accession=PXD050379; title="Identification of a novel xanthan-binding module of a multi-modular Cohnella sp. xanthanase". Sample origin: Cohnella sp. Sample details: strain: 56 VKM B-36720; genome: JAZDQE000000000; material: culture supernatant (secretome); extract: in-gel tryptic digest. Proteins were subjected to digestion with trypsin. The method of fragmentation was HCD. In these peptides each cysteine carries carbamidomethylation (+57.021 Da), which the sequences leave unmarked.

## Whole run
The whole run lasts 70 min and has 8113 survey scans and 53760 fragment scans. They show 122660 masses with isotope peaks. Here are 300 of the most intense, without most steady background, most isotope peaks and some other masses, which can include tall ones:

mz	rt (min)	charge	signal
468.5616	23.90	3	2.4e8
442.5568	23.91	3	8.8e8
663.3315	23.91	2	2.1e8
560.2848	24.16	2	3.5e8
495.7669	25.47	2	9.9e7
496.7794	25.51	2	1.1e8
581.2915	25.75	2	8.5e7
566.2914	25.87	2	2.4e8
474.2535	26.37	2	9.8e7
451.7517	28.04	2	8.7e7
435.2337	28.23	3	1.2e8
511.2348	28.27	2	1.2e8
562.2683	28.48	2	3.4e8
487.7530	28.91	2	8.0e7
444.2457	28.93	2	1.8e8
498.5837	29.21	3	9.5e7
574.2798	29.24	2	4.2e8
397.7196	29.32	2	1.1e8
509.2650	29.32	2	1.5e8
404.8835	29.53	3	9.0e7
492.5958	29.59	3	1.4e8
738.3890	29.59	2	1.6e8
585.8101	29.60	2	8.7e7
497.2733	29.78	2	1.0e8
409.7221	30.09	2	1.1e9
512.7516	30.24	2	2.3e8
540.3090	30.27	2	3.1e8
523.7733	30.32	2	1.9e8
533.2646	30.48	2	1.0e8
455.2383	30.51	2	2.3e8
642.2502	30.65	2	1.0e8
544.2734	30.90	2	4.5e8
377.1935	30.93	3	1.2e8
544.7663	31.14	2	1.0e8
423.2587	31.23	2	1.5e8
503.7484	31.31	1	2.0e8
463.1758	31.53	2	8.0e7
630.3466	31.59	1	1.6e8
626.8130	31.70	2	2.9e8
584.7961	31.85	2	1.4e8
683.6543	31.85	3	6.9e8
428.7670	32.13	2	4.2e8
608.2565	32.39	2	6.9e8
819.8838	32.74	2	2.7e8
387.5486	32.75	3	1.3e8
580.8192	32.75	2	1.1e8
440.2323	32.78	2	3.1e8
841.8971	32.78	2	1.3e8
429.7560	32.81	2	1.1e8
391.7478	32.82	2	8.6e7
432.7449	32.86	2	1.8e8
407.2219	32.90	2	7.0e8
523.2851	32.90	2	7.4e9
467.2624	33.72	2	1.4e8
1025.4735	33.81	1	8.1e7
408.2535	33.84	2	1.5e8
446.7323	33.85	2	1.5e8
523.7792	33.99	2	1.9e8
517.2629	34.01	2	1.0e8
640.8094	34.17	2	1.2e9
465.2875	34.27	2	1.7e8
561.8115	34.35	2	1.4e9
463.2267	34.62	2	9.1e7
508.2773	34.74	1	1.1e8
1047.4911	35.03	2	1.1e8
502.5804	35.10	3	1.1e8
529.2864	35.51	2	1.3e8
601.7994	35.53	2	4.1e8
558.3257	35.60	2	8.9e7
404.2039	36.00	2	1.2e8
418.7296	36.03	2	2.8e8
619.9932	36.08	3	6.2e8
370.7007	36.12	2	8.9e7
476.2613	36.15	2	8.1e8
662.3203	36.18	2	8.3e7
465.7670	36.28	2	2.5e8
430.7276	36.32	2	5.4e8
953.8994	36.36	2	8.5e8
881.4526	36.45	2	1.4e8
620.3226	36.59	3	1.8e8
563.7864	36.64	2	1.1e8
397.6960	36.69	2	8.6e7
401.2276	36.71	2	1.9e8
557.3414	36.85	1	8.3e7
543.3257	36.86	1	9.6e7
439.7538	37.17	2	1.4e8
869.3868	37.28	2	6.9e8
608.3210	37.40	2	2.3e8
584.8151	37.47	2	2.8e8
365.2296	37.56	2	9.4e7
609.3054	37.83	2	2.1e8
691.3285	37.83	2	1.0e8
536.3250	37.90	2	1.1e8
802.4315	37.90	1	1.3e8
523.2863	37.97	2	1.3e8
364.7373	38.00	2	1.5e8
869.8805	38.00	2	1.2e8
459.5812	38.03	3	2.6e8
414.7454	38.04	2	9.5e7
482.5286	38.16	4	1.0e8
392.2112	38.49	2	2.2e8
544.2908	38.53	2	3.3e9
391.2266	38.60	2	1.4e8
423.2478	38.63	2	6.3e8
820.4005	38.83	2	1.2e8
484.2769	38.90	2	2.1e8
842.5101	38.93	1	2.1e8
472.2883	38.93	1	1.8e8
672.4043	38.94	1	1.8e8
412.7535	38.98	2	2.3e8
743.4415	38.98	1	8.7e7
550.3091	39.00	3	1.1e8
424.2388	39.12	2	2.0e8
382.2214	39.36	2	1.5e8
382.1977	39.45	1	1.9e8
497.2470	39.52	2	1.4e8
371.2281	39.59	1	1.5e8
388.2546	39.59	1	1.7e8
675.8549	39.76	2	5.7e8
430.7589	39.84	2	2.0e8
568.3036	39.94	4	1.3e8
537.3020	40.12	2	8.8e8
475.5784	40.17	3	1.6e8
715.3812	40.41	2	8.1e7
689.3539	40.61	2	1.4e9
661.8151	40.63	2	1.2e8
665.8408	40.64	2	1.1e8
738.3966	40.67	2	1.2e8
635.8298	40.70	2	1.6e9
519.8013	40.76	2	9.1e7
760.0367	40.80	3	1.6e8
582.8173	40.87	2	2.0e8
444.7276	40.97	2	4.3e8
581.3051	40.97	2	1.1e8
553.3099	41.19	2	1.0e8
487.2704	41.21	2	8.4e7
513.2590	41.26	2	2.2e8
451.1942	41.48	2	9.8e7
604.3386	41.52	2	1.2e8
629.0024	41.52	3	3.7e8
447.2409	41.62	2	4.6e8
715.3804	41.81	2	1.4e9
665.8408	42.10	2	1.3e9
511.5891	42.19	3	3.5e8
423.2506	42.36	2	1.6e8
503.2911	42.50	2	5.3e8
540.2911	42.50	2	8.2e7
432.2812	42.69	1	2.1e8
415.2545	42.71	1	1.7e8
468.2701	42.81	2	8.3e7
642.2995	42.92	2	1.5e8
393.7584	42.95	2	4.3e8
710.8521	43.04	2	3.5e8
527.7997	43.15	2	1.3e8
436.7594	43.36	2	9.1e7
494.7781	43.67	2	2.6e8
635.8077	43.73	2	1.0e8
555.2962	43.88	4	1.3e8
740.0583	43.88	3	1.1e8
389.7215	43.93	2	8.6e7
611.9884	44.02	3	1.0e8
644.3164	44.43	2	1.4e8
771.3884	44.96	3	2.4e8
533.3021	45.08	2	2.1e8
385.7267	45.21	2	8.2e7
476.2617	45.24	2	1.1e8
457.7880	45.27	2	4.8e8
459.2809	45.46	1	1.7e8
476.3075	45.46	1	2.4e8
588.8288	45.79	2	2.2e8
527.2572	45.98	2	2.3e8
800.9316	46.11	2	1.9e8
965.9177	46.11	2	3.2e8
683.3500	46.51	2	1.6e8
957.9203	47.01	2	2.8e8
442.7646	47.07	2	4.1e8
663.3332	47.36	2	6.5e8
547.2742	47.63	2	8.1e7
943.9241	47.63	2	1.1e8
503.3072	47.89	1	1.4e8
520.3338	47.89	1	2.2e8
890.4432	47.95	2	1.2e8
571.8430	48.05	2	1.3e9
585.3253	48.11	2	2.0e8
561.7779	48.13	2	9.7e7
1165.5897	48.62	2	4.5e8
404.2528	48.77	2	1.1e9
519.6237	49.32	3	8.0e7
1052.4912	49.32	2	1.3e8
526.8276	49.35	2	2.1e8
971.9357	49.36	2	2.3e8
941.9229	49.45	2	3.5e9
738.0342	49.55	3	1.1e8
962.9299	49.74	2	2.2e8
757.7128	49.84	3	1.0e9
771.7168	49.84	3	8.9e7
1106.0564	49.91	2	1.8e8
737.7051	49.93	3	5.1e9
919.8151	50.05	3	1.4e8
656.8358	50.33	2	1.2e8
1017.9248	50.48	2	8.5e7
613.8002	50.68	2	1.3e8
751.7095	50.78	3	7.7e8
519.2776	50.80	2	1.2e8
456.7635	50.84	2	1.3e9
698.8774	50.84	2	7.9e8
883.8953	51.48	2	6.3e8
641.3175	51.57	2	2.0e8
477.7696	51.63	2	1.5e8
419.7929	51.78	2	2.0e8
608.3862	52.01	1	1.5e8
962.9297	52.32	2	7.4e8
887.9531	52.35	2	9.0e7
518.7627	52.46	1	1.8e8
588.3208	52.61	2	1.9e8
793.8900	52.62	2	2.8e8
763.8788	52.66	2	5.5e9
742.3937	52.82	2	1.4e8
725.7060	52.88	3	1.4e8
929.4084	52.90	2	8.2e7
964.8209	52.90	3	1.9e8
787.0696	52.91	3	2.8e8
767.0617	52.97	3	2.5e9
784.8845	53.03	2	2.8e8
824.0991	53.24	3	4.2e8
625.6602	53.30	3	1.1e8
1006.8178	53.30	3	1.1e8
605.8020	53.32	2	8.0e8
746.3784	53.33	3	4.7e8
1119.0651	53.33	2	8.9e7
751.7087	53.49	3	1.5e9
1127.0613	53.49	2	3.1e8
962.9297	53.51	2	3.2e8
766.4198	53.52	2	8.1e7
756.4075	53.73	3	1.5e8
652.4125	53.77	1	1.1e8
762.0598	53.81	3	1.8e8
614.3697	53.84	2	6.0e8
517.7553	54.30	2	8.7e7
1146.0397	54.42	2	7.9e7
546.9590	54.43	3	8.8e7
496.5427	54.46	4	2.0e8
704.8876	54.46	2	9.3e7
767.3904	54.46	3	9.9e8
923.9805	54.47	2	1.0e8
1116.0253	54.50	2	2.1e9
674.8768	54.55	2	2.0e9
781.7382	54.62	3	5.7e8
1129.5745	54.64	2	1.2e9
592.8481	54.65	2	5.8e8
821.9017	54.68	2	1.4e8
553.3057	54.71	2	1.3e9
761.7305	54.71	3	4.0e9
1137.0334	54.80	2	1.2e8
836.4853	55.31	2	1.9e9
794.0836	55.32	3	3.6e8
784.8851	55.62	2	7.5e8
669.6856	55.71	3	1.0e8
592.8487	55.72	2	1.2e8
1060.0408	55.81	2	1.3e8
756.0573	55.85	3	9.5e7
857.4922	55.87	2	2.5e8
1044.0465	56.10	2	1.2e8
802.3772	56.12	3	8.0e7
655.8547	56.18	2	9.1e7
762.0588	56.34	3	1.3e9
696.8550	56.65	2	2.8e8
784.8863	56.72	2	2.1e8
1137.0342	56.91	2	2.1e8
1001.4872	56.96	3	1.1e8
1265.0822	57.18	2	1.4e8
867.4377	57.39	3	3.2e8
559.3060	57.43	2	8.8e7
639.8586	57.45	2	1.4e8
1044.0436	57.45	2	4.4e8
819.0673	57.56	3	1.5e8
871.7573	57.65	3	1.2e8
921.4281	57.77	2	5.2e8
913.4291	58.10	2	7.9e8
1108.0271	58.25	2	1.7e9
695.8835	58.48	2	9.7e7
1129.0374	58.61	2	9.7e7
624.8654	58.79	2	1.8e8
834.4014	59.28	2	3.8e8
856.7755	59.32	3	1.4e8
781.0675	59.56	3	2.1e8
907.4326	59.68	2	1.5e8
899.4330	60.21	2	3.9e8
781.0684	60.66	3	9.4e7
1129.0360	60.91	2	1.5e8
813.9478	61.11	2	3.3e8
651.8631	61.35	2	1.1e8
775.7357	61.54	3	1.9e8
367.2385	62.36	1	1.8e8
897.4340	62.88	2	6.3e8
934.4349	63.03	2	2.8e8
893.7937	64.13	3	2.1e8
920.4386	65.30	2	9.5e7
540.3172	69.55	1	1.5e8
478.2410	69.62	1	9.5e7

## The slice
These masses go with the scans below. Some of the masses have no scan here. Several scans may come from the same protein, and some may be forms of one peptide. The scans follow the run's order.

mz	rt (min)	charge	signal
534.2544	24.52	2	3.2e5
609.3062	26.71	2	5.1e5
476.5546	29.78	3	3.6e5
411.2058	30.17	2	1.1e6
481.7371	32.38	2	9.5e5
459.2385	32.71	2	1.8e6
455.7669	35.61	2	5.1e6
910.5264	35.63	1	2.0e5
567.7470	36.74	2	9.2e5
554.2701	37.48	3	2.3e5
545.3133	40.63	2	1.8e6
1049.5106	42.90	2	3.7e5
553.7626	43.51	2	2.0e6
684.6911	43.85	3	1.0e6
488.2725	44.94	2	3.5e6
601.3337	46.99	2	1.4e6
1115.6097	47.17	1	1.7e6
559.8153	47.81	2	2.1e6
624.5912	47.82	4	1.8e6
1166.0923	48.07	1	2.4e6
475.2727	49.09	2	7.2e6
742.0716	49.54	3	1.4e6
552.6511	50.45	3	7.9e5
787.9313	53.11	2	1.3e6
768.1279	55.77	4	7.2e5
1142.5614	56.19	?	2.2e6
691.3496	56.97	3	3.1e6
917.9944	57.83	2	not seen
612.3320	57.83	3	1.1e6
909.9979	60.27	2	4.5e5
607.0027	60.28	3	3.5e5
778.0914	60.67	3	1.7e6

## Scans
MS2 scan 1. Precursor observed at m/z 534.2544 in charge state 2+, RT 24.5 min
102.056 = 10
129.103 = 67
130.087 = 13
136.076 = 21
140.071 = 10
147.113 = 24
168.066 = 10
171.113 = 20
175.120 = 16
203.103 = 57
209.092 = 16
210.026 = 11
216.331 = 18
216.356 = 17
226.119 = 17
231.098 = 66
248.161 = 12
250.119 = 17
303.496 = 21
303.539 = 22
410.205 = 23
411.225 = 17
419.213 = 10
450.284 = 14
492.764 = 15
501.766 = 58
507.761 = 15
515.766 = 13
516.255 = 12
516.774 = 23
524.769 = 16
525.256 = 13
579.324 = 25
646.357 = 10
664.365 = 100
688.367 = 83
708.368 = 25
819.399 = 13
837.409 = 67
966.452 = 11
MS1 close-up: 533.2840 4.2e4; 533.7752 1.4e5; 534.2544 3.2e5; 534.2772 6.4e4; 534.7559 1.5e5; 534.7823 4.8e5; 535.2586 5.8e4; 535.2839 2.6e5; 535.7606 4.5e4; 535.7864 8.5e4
Ions assigned: 175.120 is y1 | 450.284 is y3 | 579.324 is y4 | 708.368 is y5 | 837.409 is y6 | 419.213 is y6^2 | 966.452 is y7 | 231.098 is b2 | 819.399 is y6-18 | 410.205 is y6-18^2 | 203.103 is a2 | 102.056 is imm. E
Candidate sequences:
1. TEEEEFKR	secure

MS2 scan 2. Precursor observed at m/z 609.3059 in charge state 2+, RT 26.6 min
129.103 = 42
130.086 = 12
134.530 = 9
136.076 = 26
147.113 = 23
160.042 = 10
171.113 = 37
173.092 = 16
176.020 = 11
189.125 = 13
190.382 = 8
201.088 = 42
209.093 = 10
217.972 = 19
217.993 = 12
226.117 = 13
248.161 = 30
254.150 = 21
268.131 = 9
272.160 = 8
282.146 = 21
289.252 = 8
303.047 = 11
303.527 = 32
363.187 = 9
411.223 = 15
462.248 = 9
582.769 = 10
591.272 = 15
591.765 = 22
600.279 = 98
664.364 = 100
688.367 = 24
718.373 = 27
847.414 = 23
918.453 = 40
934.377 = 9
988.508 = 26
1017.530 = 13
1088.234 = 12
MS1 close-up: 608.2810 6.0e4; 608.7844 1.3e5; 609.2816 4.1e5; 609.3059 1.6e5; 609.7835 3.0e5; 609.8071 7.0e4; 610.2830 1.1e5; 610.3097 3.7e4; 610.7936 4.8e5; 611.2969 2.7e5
Ions assigned: 147.113 is y1 | 248.161 is y2 | 363.187 is y3 | 718.373 is y7 | 847.414 is y8 | 918.453 is y9 | 1017.530 is y10 | 201.088 is b2 | 129.103 is y1-18 | 130.086 is y1-17 | 282.146 is b3-18 | 173.092 is a2 | 272.160 is a3
Candidate sequences:
1. EAVAEGQAVDTK	secure

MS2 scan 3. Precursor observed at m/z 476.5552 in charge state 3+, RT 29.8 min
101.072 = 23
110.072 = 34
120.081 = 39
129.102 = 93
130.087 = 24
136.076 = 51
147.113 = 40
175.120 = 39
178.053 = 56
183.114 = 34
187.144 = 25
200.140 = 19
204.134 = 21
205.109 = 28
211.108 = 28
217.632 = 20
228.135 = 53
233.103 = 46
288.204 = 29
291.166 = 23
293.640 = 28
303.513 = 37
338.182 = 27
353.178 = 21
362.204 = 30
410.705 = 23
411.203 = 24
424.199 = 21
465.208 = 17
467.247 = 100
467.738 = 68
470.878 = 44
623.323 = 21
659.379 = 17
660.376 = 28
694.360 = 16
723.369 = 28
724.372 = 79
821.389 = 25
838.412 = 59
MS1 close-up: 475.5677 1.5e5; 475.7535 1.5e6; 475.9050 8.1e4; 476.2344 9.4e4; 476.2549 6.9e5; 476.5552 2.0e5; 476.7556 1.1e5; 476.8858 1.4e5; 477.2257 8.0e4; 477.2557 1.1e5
Ions assigned: 175.120 is y1 | 338.182 is y2 | 293.640 is b4^2 | 424.199 is b6^2 | 470.878 is p-17^3 | 110.072 is imm. H | 120.081 is imm. F | 136.076 is imm. Y
Candidate sequences:
1. HRYEFNNEYR	uncertain

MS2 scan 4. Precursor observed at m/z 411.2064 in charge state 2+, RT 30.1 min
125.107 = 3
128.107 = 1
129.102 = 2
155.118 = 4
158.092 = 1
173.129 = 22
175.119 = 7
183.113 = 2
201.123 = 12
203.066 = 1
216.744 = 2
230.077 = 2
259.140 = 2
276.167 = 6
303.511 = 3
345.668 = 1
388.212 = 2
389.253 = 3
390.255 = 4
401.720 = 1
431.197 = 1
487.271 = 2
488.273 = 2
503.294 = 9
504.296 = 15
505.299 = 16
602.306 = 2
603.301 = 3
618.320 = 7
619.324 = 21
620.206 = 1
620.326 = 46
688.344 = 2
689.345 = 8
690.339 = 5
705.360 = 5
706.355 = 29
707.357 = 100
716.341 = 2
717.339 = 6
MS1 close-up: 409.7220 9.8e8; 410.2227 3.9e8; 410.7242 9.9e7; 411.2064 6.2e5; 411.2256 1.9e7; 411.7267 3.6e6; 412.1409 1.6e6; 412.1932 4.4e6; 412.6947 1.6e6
Ions assigned: 505.299 is y5 | 620.326 is y6 | 707.357 is y7 | 129.102 is y1-18 | 388.212 is y4-18 | 488.273 is y5-17 | 602.306 is y6-18 | 603.301 is y6-17 | 689.345 is y7-18 | 690.339 is y7-17 | 345.668 is y7-17^2 | 173.129 is VT-28 internal | 183.113 is VT-18 internal | 201.123 is VT internal | 203.066 is SN(deam) internal
Candidate sequences:
1. NSN(deam)VTTGK	uncertain

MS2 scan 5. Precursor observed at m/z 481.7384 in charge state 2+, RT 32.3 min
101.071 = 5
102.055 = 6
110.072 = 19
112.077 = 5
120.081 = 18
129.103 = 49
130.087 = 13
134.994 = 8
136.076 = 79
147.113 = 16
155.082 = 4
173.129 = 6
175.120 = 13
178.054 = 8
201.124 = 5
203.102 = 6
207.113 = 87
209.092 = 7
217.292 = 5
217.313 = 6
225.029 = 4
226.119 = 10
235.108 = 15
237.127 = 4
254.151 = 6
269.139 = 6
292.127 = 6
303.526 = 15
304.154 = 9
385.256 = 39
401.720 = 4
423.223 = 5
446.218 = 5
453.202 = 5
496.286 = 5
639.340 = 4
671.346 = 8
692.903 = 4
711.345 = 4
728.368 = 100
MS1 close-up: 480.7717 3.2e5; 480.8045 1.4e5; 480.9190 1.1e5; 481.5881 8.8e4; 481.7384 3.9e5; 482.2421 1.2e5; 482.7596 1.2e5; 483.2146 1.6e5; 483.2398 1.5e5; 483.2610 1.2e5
Ions assigned: 175.120 is y1 | 385.256 is y3 | 671.346 is y6 | 728.368 is y7 | 446.218 is y8^2 | 235.108 is b2 | 292.127 is b3 | 711.345 is y7-17 | 207.113 is a2 | 136.076 is imm. Y
Candidate sequences:
1. AYGGNDPLR	favoured

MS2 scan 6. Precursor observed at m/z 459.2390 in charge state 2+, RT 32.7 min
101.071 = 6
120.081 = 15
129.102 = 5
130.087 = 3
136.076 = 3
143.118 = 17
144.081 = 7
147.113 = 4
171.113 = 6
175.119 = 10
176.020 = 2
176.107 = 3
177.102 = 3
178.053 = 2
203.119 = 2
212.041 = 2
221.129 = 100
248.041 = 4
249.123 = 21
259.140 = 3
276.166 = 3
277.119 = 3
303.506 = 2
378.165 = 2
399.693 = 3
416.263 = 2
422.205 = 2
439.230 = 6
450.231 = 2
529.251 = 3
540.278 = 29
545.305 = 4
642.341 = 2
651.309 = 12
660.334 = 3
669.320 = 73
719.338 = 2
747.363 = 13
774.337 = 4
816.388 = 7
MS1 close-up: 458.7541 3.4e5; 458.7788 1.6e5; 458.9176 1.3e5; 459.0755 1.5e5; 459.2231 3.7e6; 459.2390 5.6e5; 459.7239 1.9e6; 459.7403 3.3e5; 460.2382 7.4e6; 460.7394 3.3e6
Ions assigned: 175.119 is y1 | 416.263 is y3 | 545.305 is y4 | 660.334 is y5 | 747.363 is y6 | 171.113 is b2 | 143.118 is a2 | 450.231 is p-18^2 | 101.071 is imm. Q
Candidate sequences:
1. GLSDEQLR	probable
Probable second peptide in the scan: TFETYTR, 2+, precursor 459.22. Ions: 249.123 is b2 | 276.166 is y2 | 378.165 is b3 | 439.230 is y3 | 540.278 is y4 | 669.320 is y5 | 816.388 is y6

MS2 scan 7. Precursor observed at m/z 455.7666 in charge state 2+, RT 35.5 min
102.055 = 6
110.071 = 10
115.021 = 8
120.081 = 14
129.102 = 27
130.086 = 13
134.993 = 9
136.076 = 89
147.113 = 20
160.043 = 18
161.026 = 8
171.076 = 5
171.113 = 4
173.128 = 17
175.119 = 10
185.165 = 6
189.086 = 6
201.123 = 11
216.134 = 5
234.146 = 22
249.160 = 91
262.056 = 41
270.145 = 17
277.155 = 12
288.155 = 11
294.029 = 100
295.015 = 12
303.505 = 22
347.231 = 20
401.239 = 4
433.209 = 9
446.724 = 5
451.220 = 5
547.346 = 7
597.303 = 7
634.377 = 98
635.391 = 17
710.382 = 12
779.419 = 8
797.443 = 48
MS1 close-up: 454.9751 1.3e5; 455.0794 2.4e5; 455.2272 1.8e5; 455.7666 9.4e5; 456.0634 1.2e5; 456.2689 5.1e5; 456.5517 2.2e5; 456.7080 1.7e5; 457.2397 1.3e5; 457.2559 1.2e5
Ions assigned: 147.113 is y1 | 234.146 is y2 | 347.231 is y3 | 547.346 is y5 | 634.377 is y6 | 797.443 is y7 | 277.155 is b2 | 129.102 is y1-18 | 130.086 is y1-17 | 216.134 is y2-18 | 249.160 is a2 | 171.076 is ST-18 internal | 173.128 is TV-28 internal | 189.086 is ST internal | 201.123 is TV internal | 270.145 is STV-18 internal | 288.155 is STV internal | 401.239 is STVI internal | 451.220 is YSTV internal | 136.076 is imm. Y
Candidate sequences:
1. IYSTVISK	secure

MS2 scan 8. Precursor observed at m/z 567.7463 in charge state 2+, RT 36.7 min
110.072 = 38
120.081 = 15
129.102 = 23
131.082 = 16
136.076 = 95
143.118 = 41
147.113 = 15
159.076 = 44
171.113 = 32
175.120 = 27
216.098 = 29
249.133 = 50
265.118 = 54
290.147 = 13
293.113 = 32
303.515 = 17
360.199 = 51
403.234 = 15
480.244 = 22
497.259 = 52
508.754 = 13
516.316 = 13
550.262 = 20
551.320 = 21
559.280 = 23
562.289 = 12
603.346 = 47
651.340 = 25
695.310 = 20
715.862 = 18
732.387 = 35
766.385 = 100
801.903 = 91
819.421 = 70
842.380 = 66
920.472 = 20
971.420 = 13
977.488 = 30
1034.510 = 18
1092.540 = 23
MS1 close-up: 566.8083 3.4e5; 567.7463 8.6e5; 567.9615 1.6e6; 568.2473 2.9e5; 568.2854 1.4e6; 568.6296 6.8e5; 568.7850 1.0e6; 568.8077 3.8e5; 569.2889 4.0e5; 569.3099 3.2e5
Ions assigned: 175.120 is y1 | 695.310 is y5 | 842.380 is y6 | 971.420 is y7 | 293.113 is b2 | 265.118 is a2 | 120.081 is imm. F | 136.076 is imm. Y
Candidate sequences:
1. YEFNNEYR	favoured

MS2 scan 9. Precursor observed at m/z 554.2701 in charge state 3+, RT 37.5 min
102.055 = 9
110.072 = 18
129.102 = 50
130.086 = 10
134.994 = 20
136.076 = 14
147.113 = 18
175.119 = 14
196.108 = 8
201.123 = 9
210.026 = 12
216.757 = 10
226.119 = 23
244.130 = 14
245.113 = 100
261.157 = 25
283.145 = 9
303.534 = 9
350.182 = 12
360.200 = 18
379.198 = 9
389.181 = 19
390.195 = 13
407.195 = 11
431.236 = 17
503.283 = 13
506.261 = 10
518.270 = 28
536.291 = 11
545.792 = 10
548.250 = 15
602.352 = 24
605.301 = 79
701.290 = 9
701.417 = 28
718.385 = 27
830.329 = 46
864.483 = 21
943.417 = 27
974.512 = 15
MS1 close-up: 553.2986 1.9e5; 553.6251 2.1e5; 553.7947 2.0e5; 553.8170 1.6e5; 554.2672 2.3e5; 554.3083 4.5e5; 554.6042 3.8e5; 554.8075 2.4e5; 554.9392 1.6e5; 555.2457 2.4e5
Ions assigned: 175.119 is y1 | 360.200 is y3 | 431.236 is y4 | 518.270 is y5 | 605.301 is y6 | 718.385 is y7 | 701.290 is b6 | 830.329 is b7 | 943.417 is b8 | 102.055 is imm. E | 110.072 is imm. H | 136.076 is imm. Y
Candidate sequences:
1. YHAEEAEIISSAGQR	secure

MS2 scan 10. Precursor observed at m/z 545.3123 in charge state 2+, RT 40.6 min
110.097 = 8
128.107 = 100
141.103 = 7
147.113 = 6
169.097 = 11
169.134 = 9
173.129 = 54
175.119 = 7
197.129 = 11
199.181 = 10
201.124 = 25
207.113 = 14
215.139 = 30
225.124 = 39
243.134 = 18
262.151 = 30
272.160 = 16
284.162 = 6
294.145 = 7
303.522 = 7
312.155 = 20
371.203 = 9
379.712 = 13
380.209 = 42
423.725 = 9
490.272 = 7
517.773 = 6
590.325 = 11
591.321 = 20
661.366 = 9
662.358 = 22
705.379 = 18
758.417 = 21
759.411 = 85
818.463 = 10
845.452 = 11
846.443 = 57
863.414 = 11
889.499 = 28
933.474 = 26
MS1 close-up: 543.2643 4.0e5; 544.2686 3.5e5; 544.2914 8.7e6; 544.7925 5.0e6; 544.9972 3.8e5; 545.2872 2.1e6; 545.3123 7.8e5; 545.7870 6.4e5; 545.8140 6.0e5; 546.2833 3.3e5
Ions assigned: 147.113 is y1 | 705.379 is y7 | 818.463 is y8 | 889.499 is y9 | 201.124 is b2 | 272.160 is b3 | 173.129 is a2
Candidate sequences:
1. SIALTEAGVTK	probable

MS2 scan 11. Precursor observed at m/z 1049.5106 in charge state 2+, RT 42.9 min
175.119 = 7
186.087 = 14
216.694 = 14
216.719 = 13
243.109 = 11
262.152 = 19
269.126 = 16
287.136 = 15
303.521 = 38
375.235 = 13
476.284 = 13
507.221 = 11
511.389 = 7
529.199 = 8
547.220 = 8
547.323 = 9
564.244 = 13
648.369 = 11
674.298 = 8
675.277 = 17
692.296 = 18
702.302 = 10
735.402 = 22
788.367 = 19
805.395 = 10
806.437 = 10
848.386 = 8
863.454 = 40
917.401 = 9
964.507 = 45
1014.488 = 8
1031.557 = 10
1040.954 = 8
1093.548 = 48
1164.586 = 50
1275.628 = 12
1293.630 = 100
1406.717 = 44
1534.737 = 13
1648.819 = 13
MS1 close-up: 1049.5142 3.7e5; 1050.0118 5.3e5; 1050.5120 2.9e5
Ions assigned: 175.119 is y1 | 262.152 is y2 | 375.235 is y3 | 476.284 is y4 | 547.323 is y5 | 648.369 is y6 | 735.402 is y7 | 806.437 is y8 | 863.454 is y9 | 964.507 is y10 | 1093.548 is y11 | 1164.586 is y12 | 1293.630 is y13 | 1406.717 is y14 | 1648.819 is y16 | 186.087 is b2 | 287.136 is b3 | 564.244 is b5 | 692.296 is b6 | 805.395 is b7 | 1275.628 is y13-18 | 269.126 is b3-18 | 547.220 is b5-17 | 674.298 is b6-18 | 675.277 is b6-17 | 788.367 is b7-17 | 917.401 is b8-17 | 243.109 is NQ internal | 507.221 is QTYN internal
Candidate sequences:
1. GQTYNQIEAETGASTATISR	secure

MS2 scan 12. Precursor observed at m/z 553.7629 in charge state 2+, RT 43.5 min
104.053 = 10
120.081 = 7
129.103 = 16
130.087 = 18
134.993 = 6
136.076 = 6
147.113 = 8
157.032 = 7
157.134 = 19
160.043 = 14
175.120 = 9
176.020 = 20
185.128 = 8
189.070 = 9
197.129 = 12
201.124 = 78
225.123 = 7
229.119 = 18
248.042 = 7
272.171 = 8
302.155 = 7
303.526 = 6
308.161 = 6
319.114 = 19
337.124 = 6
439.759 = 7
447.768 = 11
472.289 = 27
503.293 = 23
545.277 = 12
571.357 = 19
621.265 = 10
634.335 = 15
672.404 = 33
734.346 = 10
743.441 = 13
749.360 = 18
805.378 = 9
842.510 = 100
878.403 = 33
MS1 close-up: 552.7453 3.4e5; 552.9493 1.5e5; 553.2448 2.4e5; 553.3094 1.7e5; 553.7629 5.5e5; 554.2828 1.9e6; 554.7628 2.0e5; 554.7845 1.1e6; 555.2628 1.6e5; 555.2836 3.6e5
Ions assigned: 175.120 is y1 | 503.293 is y5 | 634.335 is y6 | 749.360 is y7 | 878.403 is y8 | 229.119 is b2 | 201.124 is a2 | 104.053 is imm. M
Candidate sequences:
1. DIEDMGGTLR	probable

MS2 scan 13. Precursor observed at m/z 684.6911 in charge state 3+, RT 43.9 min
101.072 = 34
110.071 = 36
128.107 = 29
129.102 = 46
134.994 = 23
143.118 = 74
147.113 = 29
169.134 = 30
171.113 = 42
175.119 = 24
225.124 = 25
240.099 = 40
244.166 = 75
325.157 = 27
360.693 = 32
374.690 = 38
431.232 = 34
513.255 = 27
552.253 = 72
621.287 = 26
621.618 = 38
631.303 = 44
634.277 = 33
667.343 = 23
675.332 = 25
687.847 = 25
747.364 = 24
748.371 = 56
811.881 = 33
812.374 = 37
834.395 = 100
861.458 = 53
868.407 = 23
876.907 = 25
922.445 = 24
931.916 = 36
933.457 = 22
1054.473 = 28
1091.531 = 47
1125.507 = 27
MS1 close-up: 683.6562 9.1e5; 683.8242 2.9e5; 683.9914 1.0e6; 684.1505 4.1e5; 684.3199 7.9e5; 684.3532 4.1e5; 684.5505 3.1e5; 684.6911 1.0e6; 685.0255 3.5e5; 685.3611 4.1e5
Ions assigned: 175.119 is y1 | 634.277 is y5 | 747.364 is y6 | 834.395 is y7 | 933.457 is y8 | 1091.531 is y10 | 552.253 is b5 | 325.157 is b6^2 | 748.371 is b7 | 374.690 is b7^2 | 861.458 is b8 | 431.232 is b8^2 | 101.072 is imm. Q | 110.071 is imm. H
Candidate sequences:
1. HQTGQPVLVGTVSIENSER isolated at M+1	secure

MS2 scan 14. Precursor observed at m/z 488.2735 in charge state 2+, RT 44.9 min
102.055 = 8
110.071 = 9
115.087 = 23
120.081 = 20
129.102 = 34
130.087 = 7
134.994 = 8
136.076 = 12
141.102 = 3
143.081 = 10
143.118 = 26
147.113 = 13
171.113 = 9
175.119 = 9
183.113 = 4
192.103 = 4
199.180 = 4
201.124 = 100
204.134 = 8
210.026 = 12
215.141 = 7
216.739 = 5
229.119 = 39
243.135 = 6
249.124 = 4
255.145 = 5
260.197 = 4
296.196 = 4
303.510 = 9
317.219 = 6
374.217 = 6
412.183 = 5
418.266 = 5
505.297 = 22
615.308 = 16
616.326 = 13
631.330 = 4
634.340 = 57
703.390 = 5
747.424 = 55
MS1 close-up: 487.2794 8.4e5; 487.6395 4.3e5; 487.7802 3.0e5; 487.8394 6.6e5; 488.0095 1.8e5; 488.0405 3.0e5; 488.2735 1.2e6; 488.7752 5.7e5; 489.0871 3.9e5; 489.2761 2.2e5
Ions assigned: 147.113 is y1 | 260.197 is y2 | 317.219 is y3 | 418.266 is y4 | 505.297 is y5 | 634.340 is y6 | 747.424 is y7 | 374.217 is y7^2 | 229.119 is b2 | 129.102 is y1-18 | 130.087 is y1-17 | 616.326 is y6-18 | 201.124 is a2 | 143.118 is GL-28 internal | 171.113 is GL internal | 215.141 is IE-28 internal | 243.135 is IE internal | 102.055 is imm. E
Candidate sequences:
1. DLIESTGLK	secure

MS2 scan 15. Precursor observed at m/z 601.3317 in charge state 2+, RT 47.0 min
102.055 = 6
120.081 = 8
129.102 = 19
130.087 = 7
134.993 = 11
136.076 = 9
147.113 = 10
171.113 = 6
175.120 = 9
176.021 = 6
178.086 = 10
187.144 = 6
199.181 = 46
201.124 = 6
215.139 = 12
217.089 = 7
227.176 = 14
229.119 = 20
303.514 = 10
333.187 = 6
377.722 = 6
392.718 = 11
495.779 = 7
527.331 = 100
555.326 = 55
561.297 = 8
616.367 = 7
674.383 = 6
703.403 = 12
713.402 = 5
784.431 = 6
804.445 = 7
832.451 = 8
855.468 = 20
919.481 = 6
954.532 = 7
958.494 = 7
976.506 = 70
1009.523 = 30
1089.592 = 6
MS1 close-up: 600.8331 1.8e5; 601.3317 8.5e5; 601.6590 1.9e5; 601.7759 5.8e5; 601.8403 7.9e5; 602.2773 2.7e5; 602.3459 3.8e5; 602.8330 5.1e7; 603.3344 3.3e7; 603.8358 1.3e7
Ions assigned: no ion series assigned
Candidate sequences: no peptide assigned

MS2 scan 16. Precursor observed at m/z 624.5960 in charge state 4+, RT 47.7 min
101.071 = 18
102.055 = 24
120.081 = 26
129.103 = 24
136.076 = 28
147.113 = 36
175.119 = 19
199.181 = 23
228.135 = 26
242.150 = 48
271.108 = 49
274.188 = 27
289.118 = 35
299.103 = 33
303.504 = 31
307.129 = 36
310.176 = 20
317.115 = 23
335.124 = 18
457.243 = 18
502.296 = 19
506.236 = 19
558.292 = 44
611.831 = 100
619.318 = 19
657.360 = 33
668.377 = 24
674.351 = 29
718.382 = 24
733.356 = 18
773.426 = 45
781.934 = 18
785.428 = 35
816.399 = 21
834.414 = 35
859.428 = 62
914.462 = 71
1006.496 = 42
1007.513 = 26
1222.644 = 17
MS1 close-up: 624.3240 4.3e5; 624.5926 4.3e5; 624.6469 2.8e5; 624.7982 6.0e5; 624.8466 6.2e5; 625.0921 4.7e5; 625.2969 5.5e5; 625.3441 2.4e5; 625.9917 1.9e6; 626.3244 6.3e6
Ions assigned: 175.119 is y1 | 1222.644 is y10 | 611.831 is y10^2 | 668.377 is y11^2 | 781.934 is y13^2 | 718.382 is y19^3 | 506.236 is b4 | 619.318 is b5 | 733.356 is b7 | 834.414 is b8 | 773.426 is y13-17^2 | 816.399 is b8-18 | 228.135 is LGG internal | 101.071 is imm. Q | 102.055 is imm. E | 136.076 is imm. Y
Candidate sequences:
1. RGEYLGGTVQVIPHITNEIKDR	probable

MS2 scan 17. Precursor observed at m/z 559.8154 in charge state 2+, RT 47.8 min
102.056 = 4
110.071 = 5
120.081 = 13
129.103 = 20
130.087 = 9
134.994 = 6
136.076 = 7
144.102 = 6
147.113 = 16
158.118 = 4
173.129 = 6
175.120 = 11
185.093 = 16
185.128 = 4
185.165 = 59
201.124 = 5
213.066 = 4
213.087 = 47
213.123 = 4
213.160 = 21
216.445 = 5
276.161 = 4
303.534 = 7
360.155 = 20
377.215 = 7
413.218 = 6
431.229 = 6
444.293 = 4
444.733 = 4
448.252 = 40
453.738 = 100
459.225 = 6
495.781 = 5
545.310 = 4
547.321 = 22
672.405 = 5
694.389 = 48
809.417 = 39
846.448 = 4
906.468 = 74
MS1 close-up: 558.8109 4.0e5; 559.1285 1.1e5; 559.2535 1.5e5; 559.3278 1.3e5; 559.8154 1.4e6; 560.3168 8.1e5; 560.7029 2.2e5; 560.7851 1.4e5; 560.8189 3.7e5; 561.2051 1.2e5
Ions assigned: 175.120 is y1 | 377.215 is y3 | 448.252 is y4 | 547.321 is y5 | 694.389 is y6 | 809.417 is y7 | 906.468 is y8 | 453.738 is y8^2 | 213.160 is b2 | 431.229 is y4-17 | 444.733 is y8-18^2 | 185.165 is a2 | 185.093 is PD-28 internal | 213.087 is PD internal | 360.155 is PDF internal | 459.225 is VPDF internal | 120.081 is imm. F
Candidate sequences:
1. LVPDFVATTR	secure

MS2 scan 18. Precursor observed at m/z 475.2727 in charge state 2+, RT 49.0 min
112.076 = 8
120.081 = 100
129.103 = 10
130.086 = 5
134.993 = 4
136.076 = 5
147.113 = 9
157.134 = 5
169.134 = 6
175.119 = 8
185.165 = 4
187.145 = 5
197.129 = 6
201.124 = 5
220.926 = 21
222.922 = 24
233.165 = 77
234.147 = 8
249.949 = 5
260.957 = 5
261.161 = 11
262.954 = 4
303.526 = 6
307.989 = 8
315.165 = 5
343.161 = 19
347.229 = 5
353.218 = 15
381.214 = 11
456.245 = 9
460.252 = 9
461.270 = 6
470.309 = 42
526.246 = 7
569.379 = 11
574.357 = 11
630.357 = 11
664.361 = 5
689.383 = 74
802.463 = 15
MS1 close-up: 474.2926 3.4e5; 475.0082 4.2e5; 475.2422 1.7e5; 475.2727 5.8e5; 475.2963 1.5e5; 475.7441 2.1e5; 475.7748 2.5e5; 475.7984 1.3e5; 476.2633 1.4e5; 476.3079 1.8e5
Ions assigned: 147.113 is y1 | 234.147 is y2 | 347.229 is y3 | 461.270 is y4 | 574.357 is y5 | 689.383 is y6 | 802.463 is y7 | 261.161 is b2 | 129.103 is y1-18 | 130.086 is y1-17 | 233.165 is a2 | 201.124 is LS internal | 315.165 is NLS internal | 343.161 is DIN internal | 456.245 is IDIN internal | 120.081 is imm. F
Candidate sequences:
1. FIDINLSK	secure

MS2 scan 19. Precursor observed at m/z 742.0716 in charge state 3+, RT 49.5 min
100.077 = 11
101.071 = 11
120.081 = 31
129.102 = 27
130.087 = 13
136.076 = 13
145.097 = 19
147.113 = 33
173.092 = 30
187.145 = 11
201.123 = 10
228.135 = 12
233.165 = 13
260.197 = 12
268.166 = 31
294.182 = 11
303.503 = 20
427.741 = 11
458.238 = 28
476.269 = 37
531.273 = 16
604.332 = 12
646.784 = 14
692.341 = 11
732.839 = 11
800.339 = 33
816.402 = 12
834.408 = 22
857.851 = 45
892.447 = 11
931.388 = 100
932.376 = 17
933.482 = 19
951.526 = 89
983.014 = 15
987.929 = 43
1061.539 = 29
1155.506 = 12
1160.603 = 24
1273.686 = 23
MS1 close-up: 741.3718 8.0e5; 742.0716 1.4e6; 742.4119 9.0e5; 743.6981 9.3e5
Ions assigned: 147.113 is y1 | 260.197 is y2 | 604.332 is y5 | 427.741 is y7^2 | 951.526 is y8 | 476.269 is y8^2 | 834.408 is b8 | 933.482 is b9 | 1061.539 is b10 | 531.273 is b10^2 | 1160.603 is b11 | 1273.686 is b12 | 983.014 is b18^2 | 129.102 is y1-18 | 130.087 is y1-17 | 816.402 is b8-18 | 458.238 is b9-18^2 | 201.123 is TV internal | 228.135 is VQ internal | 692.341 is PHITNE internal | 101.071 is imm. Q | 136.076 is imm. Y
Candidate sequences:
1. RGEYLGGTVQVIPHITNEIK	probable

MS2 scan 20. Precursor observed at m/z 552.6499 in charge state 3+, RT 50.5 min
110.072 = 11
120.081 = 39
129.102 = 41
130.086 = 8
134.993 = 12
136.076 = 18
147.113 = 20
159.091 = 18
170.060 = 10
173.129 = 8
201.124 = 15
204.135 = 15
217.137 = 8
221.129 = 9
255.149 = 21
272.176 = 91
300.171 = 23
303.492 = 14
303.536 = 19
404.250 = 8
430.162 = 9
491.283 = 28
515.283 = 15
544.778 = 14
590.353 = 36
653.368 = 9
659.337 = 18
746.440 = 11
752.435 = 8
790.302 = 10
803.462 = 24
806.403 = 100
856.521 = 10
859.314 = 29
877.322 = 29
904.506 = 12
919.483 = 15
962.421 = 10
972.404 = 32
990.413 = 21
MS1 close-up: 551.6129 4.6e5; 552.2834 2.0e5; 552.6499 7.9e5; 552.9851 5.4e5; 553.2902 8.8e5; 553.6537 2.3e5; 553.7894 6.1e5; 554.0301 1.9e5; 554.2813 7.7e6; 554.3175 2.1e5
Ions assigned: 147.113 is y1 | 204.135 is y2 | 404.250 is y4 | 491.283 is y5 | 590.353 is y6 | 746.440 is y8 | 803.462 is y9 | 904.506 is y10 | 653.368 is b5 | 752.435 is b6 | 129.102 is y1-18 | 130.086 is y1-17 | 120.081 is imm. F | 136.076 is imm. Y
Candidate sequences:
1. TKYIFVTGGVVSSLGK	secure

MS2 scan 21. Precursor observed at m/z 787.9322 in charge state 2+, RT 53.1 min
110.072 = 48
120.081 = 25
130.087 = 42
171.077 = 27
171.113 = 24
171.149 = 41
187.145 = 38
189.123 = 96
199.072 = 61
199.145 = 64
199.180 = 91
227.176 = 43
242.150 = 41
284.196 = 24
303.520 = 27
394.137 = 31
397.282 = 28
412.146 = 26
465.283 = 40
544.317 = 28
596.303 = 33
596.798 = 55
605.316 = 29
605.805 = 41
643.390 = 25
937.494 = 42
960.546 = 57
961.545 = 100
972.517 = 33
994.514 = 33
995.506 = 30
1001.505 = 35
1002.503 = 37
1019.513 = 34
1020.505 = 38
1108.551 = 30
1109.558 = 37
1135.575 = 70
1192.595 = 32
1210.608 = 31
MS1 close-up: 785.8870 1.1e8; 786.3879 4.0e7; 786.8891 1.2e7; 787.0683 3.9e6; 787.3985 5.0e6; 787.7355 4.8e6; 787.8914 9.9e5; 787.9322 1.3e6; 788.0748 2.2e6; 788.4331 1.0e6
Ions assigned: 643.390 is y5 | 972.517 is y8 | 1135.575 is y9 | 199.145 is b2 | 171.149 is a2
Candidate sequences:
1. VVLQYDDVINLQR	probable

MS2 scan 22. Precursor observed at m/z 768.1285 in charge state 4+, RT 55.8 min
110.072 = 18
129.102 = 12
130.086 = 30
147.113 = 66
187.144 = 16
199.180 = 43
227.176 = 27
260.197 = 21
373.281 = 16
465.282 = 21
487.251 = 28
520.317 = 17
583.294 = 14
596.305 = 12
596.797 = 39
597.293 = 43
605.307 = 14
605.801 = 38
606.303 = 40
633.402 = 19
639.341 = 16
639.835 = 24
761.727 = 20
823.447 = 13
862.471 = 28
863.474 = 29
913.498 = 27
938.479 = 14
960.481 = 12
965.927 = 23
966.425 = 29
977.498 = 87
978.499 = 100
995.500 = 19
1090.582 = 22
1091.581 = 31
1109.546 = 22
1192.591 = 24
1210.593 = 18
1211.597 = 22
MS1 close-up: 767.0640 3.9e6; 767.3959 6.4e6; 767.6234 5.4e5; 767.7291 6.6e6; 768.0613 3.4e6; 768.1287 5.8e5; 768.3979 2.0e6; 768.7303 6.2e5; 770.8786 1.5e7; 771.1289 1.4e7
Ions assigned: 147.113 is y1 | 487.251 is y4 | 965.927 is b19^2 | 129.102 is y1-18 | 130.086 is y1-17 | 110.072 is imm. H | 966.425 is b19^2 M+1
Candidate sequences:
1. SMAGLDGAHSSEFHAATPYPVIDLLPDQK isolated at M+2	outside chance
2. YSGYEEFEDHLSFINDYRAAAAFLLK	outside chance
The fragments do not clearly separate these candidates.

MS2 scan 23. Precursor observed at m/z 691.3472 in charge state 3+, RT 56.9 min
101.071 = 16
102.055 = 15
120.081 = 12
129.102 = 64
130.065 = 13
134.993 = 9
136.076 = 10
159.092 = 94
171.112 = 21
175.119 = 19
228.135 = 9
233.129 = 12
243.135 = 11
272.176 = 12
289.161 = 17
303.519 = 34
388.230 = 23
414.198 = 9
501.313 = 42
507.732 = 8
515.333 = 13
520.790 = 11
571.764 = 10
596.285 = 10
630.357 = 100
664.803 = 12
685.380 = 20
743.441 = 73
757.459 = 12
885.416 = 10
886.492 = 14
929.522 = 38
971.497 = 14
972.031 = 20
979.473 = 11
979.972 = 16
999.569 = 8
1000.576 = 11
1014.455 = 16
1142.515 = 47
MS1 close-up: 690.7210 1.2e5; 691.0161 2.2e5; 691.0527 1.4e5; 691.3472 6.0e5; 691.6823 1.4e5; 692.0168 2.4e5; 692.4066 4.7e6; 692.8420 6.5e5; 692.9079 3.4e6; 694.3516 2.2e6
Ions assigned: no ion series assigned
Candidate sequences: unassigned

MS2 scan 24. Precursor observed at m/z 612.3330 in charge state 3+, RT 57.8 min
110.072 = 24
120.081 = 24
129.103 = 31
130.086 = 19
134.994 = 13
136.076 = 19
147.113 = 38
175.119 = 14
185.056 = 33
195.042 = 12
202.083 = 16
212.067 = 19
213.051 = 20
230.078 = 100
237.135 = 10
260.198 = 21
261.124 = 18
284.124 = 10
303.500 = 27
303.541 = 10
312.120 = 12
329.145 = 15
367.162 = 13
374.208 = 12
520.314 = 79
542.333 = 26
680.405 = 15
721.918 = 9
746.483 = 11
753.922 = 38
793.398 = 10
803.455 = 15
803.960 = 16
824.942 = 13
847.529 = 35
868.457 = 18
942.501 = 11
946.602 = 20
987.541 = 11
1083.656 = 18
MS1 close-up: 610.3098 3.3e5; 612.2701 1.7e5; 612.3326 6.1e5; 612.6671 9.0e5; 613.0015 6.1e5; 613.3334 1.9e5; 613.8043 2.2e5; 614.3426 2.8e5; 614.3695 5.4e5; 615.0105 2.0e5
Ions assigned: 147.113 is y1 | 260.198 is y2 | 520.314 is y4 | 746.483 is y6 | 847.529 is y7 | 946.602 is y8 | 1083.656 is y9 | 542.333 is y9^2 | 680.405 is y11^2 | 753.922 is y12^2 | 803.455 is y13^2 | 230.078 is b2 | 329.145 is b3 | 129.103 is y1-18 | 130.086 is y1-17 | 212.067 is b2-18 | 213.051 is b2-17 | 312.120 is b3-17 | 202.083 is a2 | 237.135 is HV internal | 261.124 is PY internal | 374.208 is IPY internal | 110.072 is imm. H | 136.076 is imm. Y | 803.960 is y13^2 M+1
Candidate sequences:
1. DNVM(ox)YIHVTLIPYIK	secure

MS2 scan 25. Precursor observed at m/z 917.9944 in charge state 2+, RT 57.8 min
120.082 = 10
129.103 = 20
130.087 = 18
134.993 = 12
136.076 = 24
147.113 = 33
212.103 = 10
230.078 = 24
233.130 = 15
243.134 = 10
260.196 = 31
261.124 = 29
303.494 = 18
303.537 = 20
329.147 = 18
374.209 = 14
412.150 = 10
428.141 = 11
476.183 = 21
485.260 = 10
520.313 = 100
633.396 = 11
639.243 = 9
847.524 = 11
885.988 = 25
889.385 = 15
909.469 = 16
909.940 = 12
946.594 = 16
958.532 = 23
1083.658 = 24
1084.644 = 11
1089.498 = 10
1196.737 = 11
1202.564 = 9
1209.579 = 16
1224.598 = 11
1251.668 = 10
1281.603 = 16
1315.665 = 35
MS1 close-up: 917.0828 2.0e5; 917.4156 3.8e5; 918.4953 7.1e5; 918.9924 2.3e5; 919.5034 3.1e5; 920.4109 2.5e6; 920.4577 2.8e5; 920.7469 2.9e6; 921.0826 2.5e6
Same neutral mass as scan 24, at another charge and at about the same time. Recurring here: that scan's b2, b3, y1, y2, y4, y7, y8 and y9.
Ions assigned: 147.113 is y1 | 260.196 is y2 | 520.313 is y4 | 633.396 is y5 | 847.524 is y7 | 946.594 is y8 | 1083.658 is y9 | 1196.737 is y10 | 230.078 is b2 | 329.147 is b3 | 476.183 is b4 | 639.243 is b5 | 889.385 is b7 | 1089.498 is b9 | 1315.665 is b11 | 129.103 is y1-18 | 130.087 is y1-17 | 1251.668 is b11-64 | 885.988 is p-64^2 | 909.469 is p-17^2 | 233.130 is PY-28 internal | 261.124 is PY internal | 374.209 is IPY internal | 136.076 is imm. Y
Candidate sequences:
1. DNVM(ox)YIHVTLIPYIK	secure

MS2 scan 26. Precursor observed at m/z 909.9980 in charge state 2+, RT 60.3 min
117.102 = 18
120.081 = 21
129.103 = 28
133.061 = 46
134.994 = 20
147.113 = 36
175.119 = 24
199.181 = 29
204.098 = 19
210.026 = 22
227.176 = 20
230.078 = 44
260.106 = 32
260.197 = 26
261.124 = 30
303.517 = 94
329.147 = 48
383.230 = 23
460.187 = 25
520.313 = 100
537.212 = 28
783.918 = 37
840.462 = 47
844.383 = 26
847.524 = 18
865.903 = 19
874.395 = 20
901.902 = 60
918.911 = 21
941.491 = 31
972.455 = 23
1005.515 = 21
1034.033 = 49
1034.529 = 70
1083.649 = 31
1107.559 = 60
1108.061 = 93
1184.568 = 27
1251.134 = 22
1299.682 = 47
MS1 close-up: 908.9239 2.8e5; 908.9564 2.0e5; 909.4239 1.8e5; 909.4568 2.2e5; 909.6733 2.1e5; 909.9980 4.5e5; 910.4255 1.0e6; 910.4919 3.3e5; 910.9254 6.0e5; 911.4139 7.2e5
Against scan 25, the neutral mass is about 15.99 Da lighter. The peaks in common include scan 25's b2, b3, y1, y2, y4, y7 and y9. Moved by the same mass: scan 25's b4 to 460.187, b11 to 1299.682.
Ions assigned: 147.113 is y1 | 260.197 is y2 | 520.313 is y4 | 847.524 is y7 | 1083.649 is y9 | 230.078 is b2 | 329.147 is b3 | 460.187 is b4 | 972.455 is b8 | 1299.682 is b11 | 129.103 is y1-18
Candidate sequences:
1. DNVMYIHVTLIPYIK	secure

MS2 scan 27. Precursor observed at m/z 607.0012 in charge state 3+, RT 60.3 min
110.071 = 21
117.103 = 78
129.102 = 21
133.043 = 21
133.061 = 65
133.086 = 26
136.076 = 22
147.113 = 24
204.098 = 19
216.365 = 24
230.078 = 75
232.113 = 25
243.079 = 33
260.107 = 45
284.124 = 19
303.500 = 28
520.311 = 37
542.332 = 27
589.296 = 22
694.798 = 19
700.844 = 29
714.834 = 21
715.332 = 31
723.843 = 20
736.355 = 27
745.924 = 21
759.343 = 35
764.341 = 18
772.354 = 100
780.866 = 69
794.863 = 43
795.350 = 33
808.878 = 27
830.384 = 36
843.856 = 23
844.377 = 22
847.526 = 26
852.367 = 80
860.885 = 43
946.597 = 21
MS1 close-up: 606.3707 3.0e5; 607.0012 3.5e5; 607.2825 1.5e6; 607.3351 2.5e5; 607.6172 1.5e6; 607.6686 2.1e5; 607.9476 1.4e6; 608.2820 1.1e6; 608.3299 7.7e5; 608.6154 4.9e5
The same neutral mass as scan 26, at another charge and at about the same time. Shared peaks include that scan's b2, y1, y4 and y7.
Ions assigned: 147.113 is y1 | 520.311 is y4 | 847.526 is y7 | 946.597 is y8 | 542.332 is y9^2 | 745.924 is y12^2 | 230.078 is b2 | 129.102 is y1-18 | 110.071 is imm. H | 136.076 is imm. Y
Candidate sequences:
1. DNVMYIHVTLIPYIK	secure

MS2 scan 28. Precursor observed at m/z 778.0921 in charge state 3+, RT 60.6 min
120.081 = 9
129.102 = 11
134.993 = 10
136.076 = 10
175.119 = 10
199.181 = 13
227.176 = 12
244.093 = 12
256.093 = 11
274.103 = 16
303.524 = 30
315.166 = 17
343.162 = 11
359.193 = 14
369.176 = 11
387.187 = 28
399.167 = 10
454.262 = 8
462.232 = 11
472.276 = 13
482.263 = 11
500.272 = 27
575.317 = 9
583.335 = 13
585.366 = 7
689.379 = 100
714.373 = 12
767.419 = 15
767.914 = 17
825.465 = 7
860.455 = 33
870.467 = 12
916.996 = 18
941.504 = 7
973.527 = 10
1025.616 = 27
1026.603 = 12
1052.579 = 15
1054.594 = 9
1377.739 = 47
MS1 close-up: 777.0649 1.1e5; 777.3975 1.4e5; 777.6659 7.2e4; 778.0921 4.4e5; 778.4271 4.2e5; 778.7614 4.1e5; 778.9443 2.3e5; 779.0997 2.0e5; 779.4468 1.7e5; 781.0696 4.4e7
Ions assigned: 175.119 is y1 | 462.232 is y4 | 575.317 is y5 | 825.465 is y7 | 583.335 is y11^2 | 1377.739 is y13 | 689.379 is y13^2 | 767.419 is y15^2 | 860.455 is y17^2 | 916.996 is y18^2 | 973.527 is y19^2 | 274.103 is b3 | 387.187 is b4 | 500.272 is b5 | 256.093 is b3-18 | 369.176 is b4-18 | 482.263 is b5-18 | 870.467 is b18-18^2 | 359.193 is a4 | 472.276 is a5 | 199.181 is IL-28 internal | 227.176 is IL internal | 244.093 is GEG internal | 343.162 is GEGV internal | 767.914 is y15^2 M+1
Candidate sequences:
1. GTDILLGEGVPDIGGLHIIGTER	secure

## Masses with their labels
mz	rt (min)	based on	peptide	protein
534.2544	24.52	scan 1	TEEEEFKR	secA
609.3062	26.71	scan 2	EAVAEGQAVDTK	secA
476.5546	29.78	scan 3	HRYEFNNEYR (uncertain)	pyrG, if the peptide is right
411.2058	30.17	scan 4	NSN(deam)VTTGK (uncertain)	pyrG, if the peptide is right
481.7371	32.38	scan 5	AYGGNDPLR (uncertain)	secA, if the peptide is right
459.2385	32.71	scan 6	GLSDEQLR	secA
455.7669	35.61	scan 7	IYSTVISK	pyrG
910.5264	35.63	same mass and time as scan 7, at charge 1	IYSTVISK	pyrG
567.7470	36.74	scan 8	YEFNNEYR (uncertain)	pyrG, if the peptide is right
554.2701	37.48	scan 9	YHAEEAEIISSAGQR	secA
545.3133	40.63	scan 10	SIALTEAGVTK	secA
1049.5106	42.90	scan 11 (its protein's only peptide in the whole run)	GQTYNQIEAETGASTATISR	YerC/YecD family TrpR-related protein (A0ABT6TMM9) (rests on one peptide)
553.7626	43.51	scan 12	DIEDMGGTLR	pyrG
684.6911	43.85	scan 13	HQTGQPVLVGTVSIENSER isolated at M+1	secA
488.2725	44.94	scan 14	DLIESTGLK	pyrG
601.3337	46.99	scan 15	unassigned	-
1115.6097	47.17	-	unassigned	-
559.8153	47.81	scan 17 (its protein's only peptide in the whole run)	LVPDFVATTR	Nucleoside-diphosphate-sugar epimerase (A0A3D9IMM2) (rests on one peptide)
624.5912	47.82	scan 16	RGEYLGGTVQVIPHITNEIKDR	pyrG
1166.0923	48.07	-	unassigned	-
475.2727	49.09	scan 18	FIDINLSK	pyrG
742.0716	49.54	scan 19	RGEYLGGTVQVIPHITNEIK	pyrG
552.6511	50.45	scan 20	TKYIFVTGGVVSSLGK	pyrG
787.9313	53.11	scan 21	VVLQYDDVINLQR	secA
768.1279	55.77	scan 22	SMAGLDGAHSSEFHAATPYPVIDLLPDQK isolated at M+2 (only a guess)	pyrG, if the peptide is right
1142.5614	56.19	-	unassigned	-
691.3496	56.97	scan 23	unassigned	-
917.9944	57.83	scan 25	DNVM(ox)YIHVTLIPYIK	pyrG
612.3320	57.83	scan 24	DNVM(ox)YIHVTLIPYIK	pyrG
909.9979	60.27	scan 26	DNVMYIHVTLIPYIK	pyrG
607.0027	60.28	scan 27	DNVMYIHVTLIPYIK	pyrG
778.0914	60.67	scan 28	GTDILLGEGVPDIGGLHIIGTER	secA

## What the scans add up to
- Scans 1, 2, 6, 9, 10, 13, 21 and 28: 8 peptides of Protein translocase subunit SecA (secA, A0ABT6TU30, Cohnella hashimotonis). These scans cover residues 36-43, 260-270, 378-385, 428-446, 465-479, 492-514, 597-609 and 789-800 of its 838 residues. Scan 5 may belong here too.
- Scans 7, 12, 14, 16, 18, 19, 20, 24, 25, 26 and 27: 8 peptides of CTP synthase (pyrG, A0ABT6TRC5, Cohnella hashimotonis). These scans cover residues 2-17, 78-85, 94-101, 104-125, 168-182, 424-433 and 472-480 of its 535 residues. Scans 3, 4, 8 and 22 may belong here too.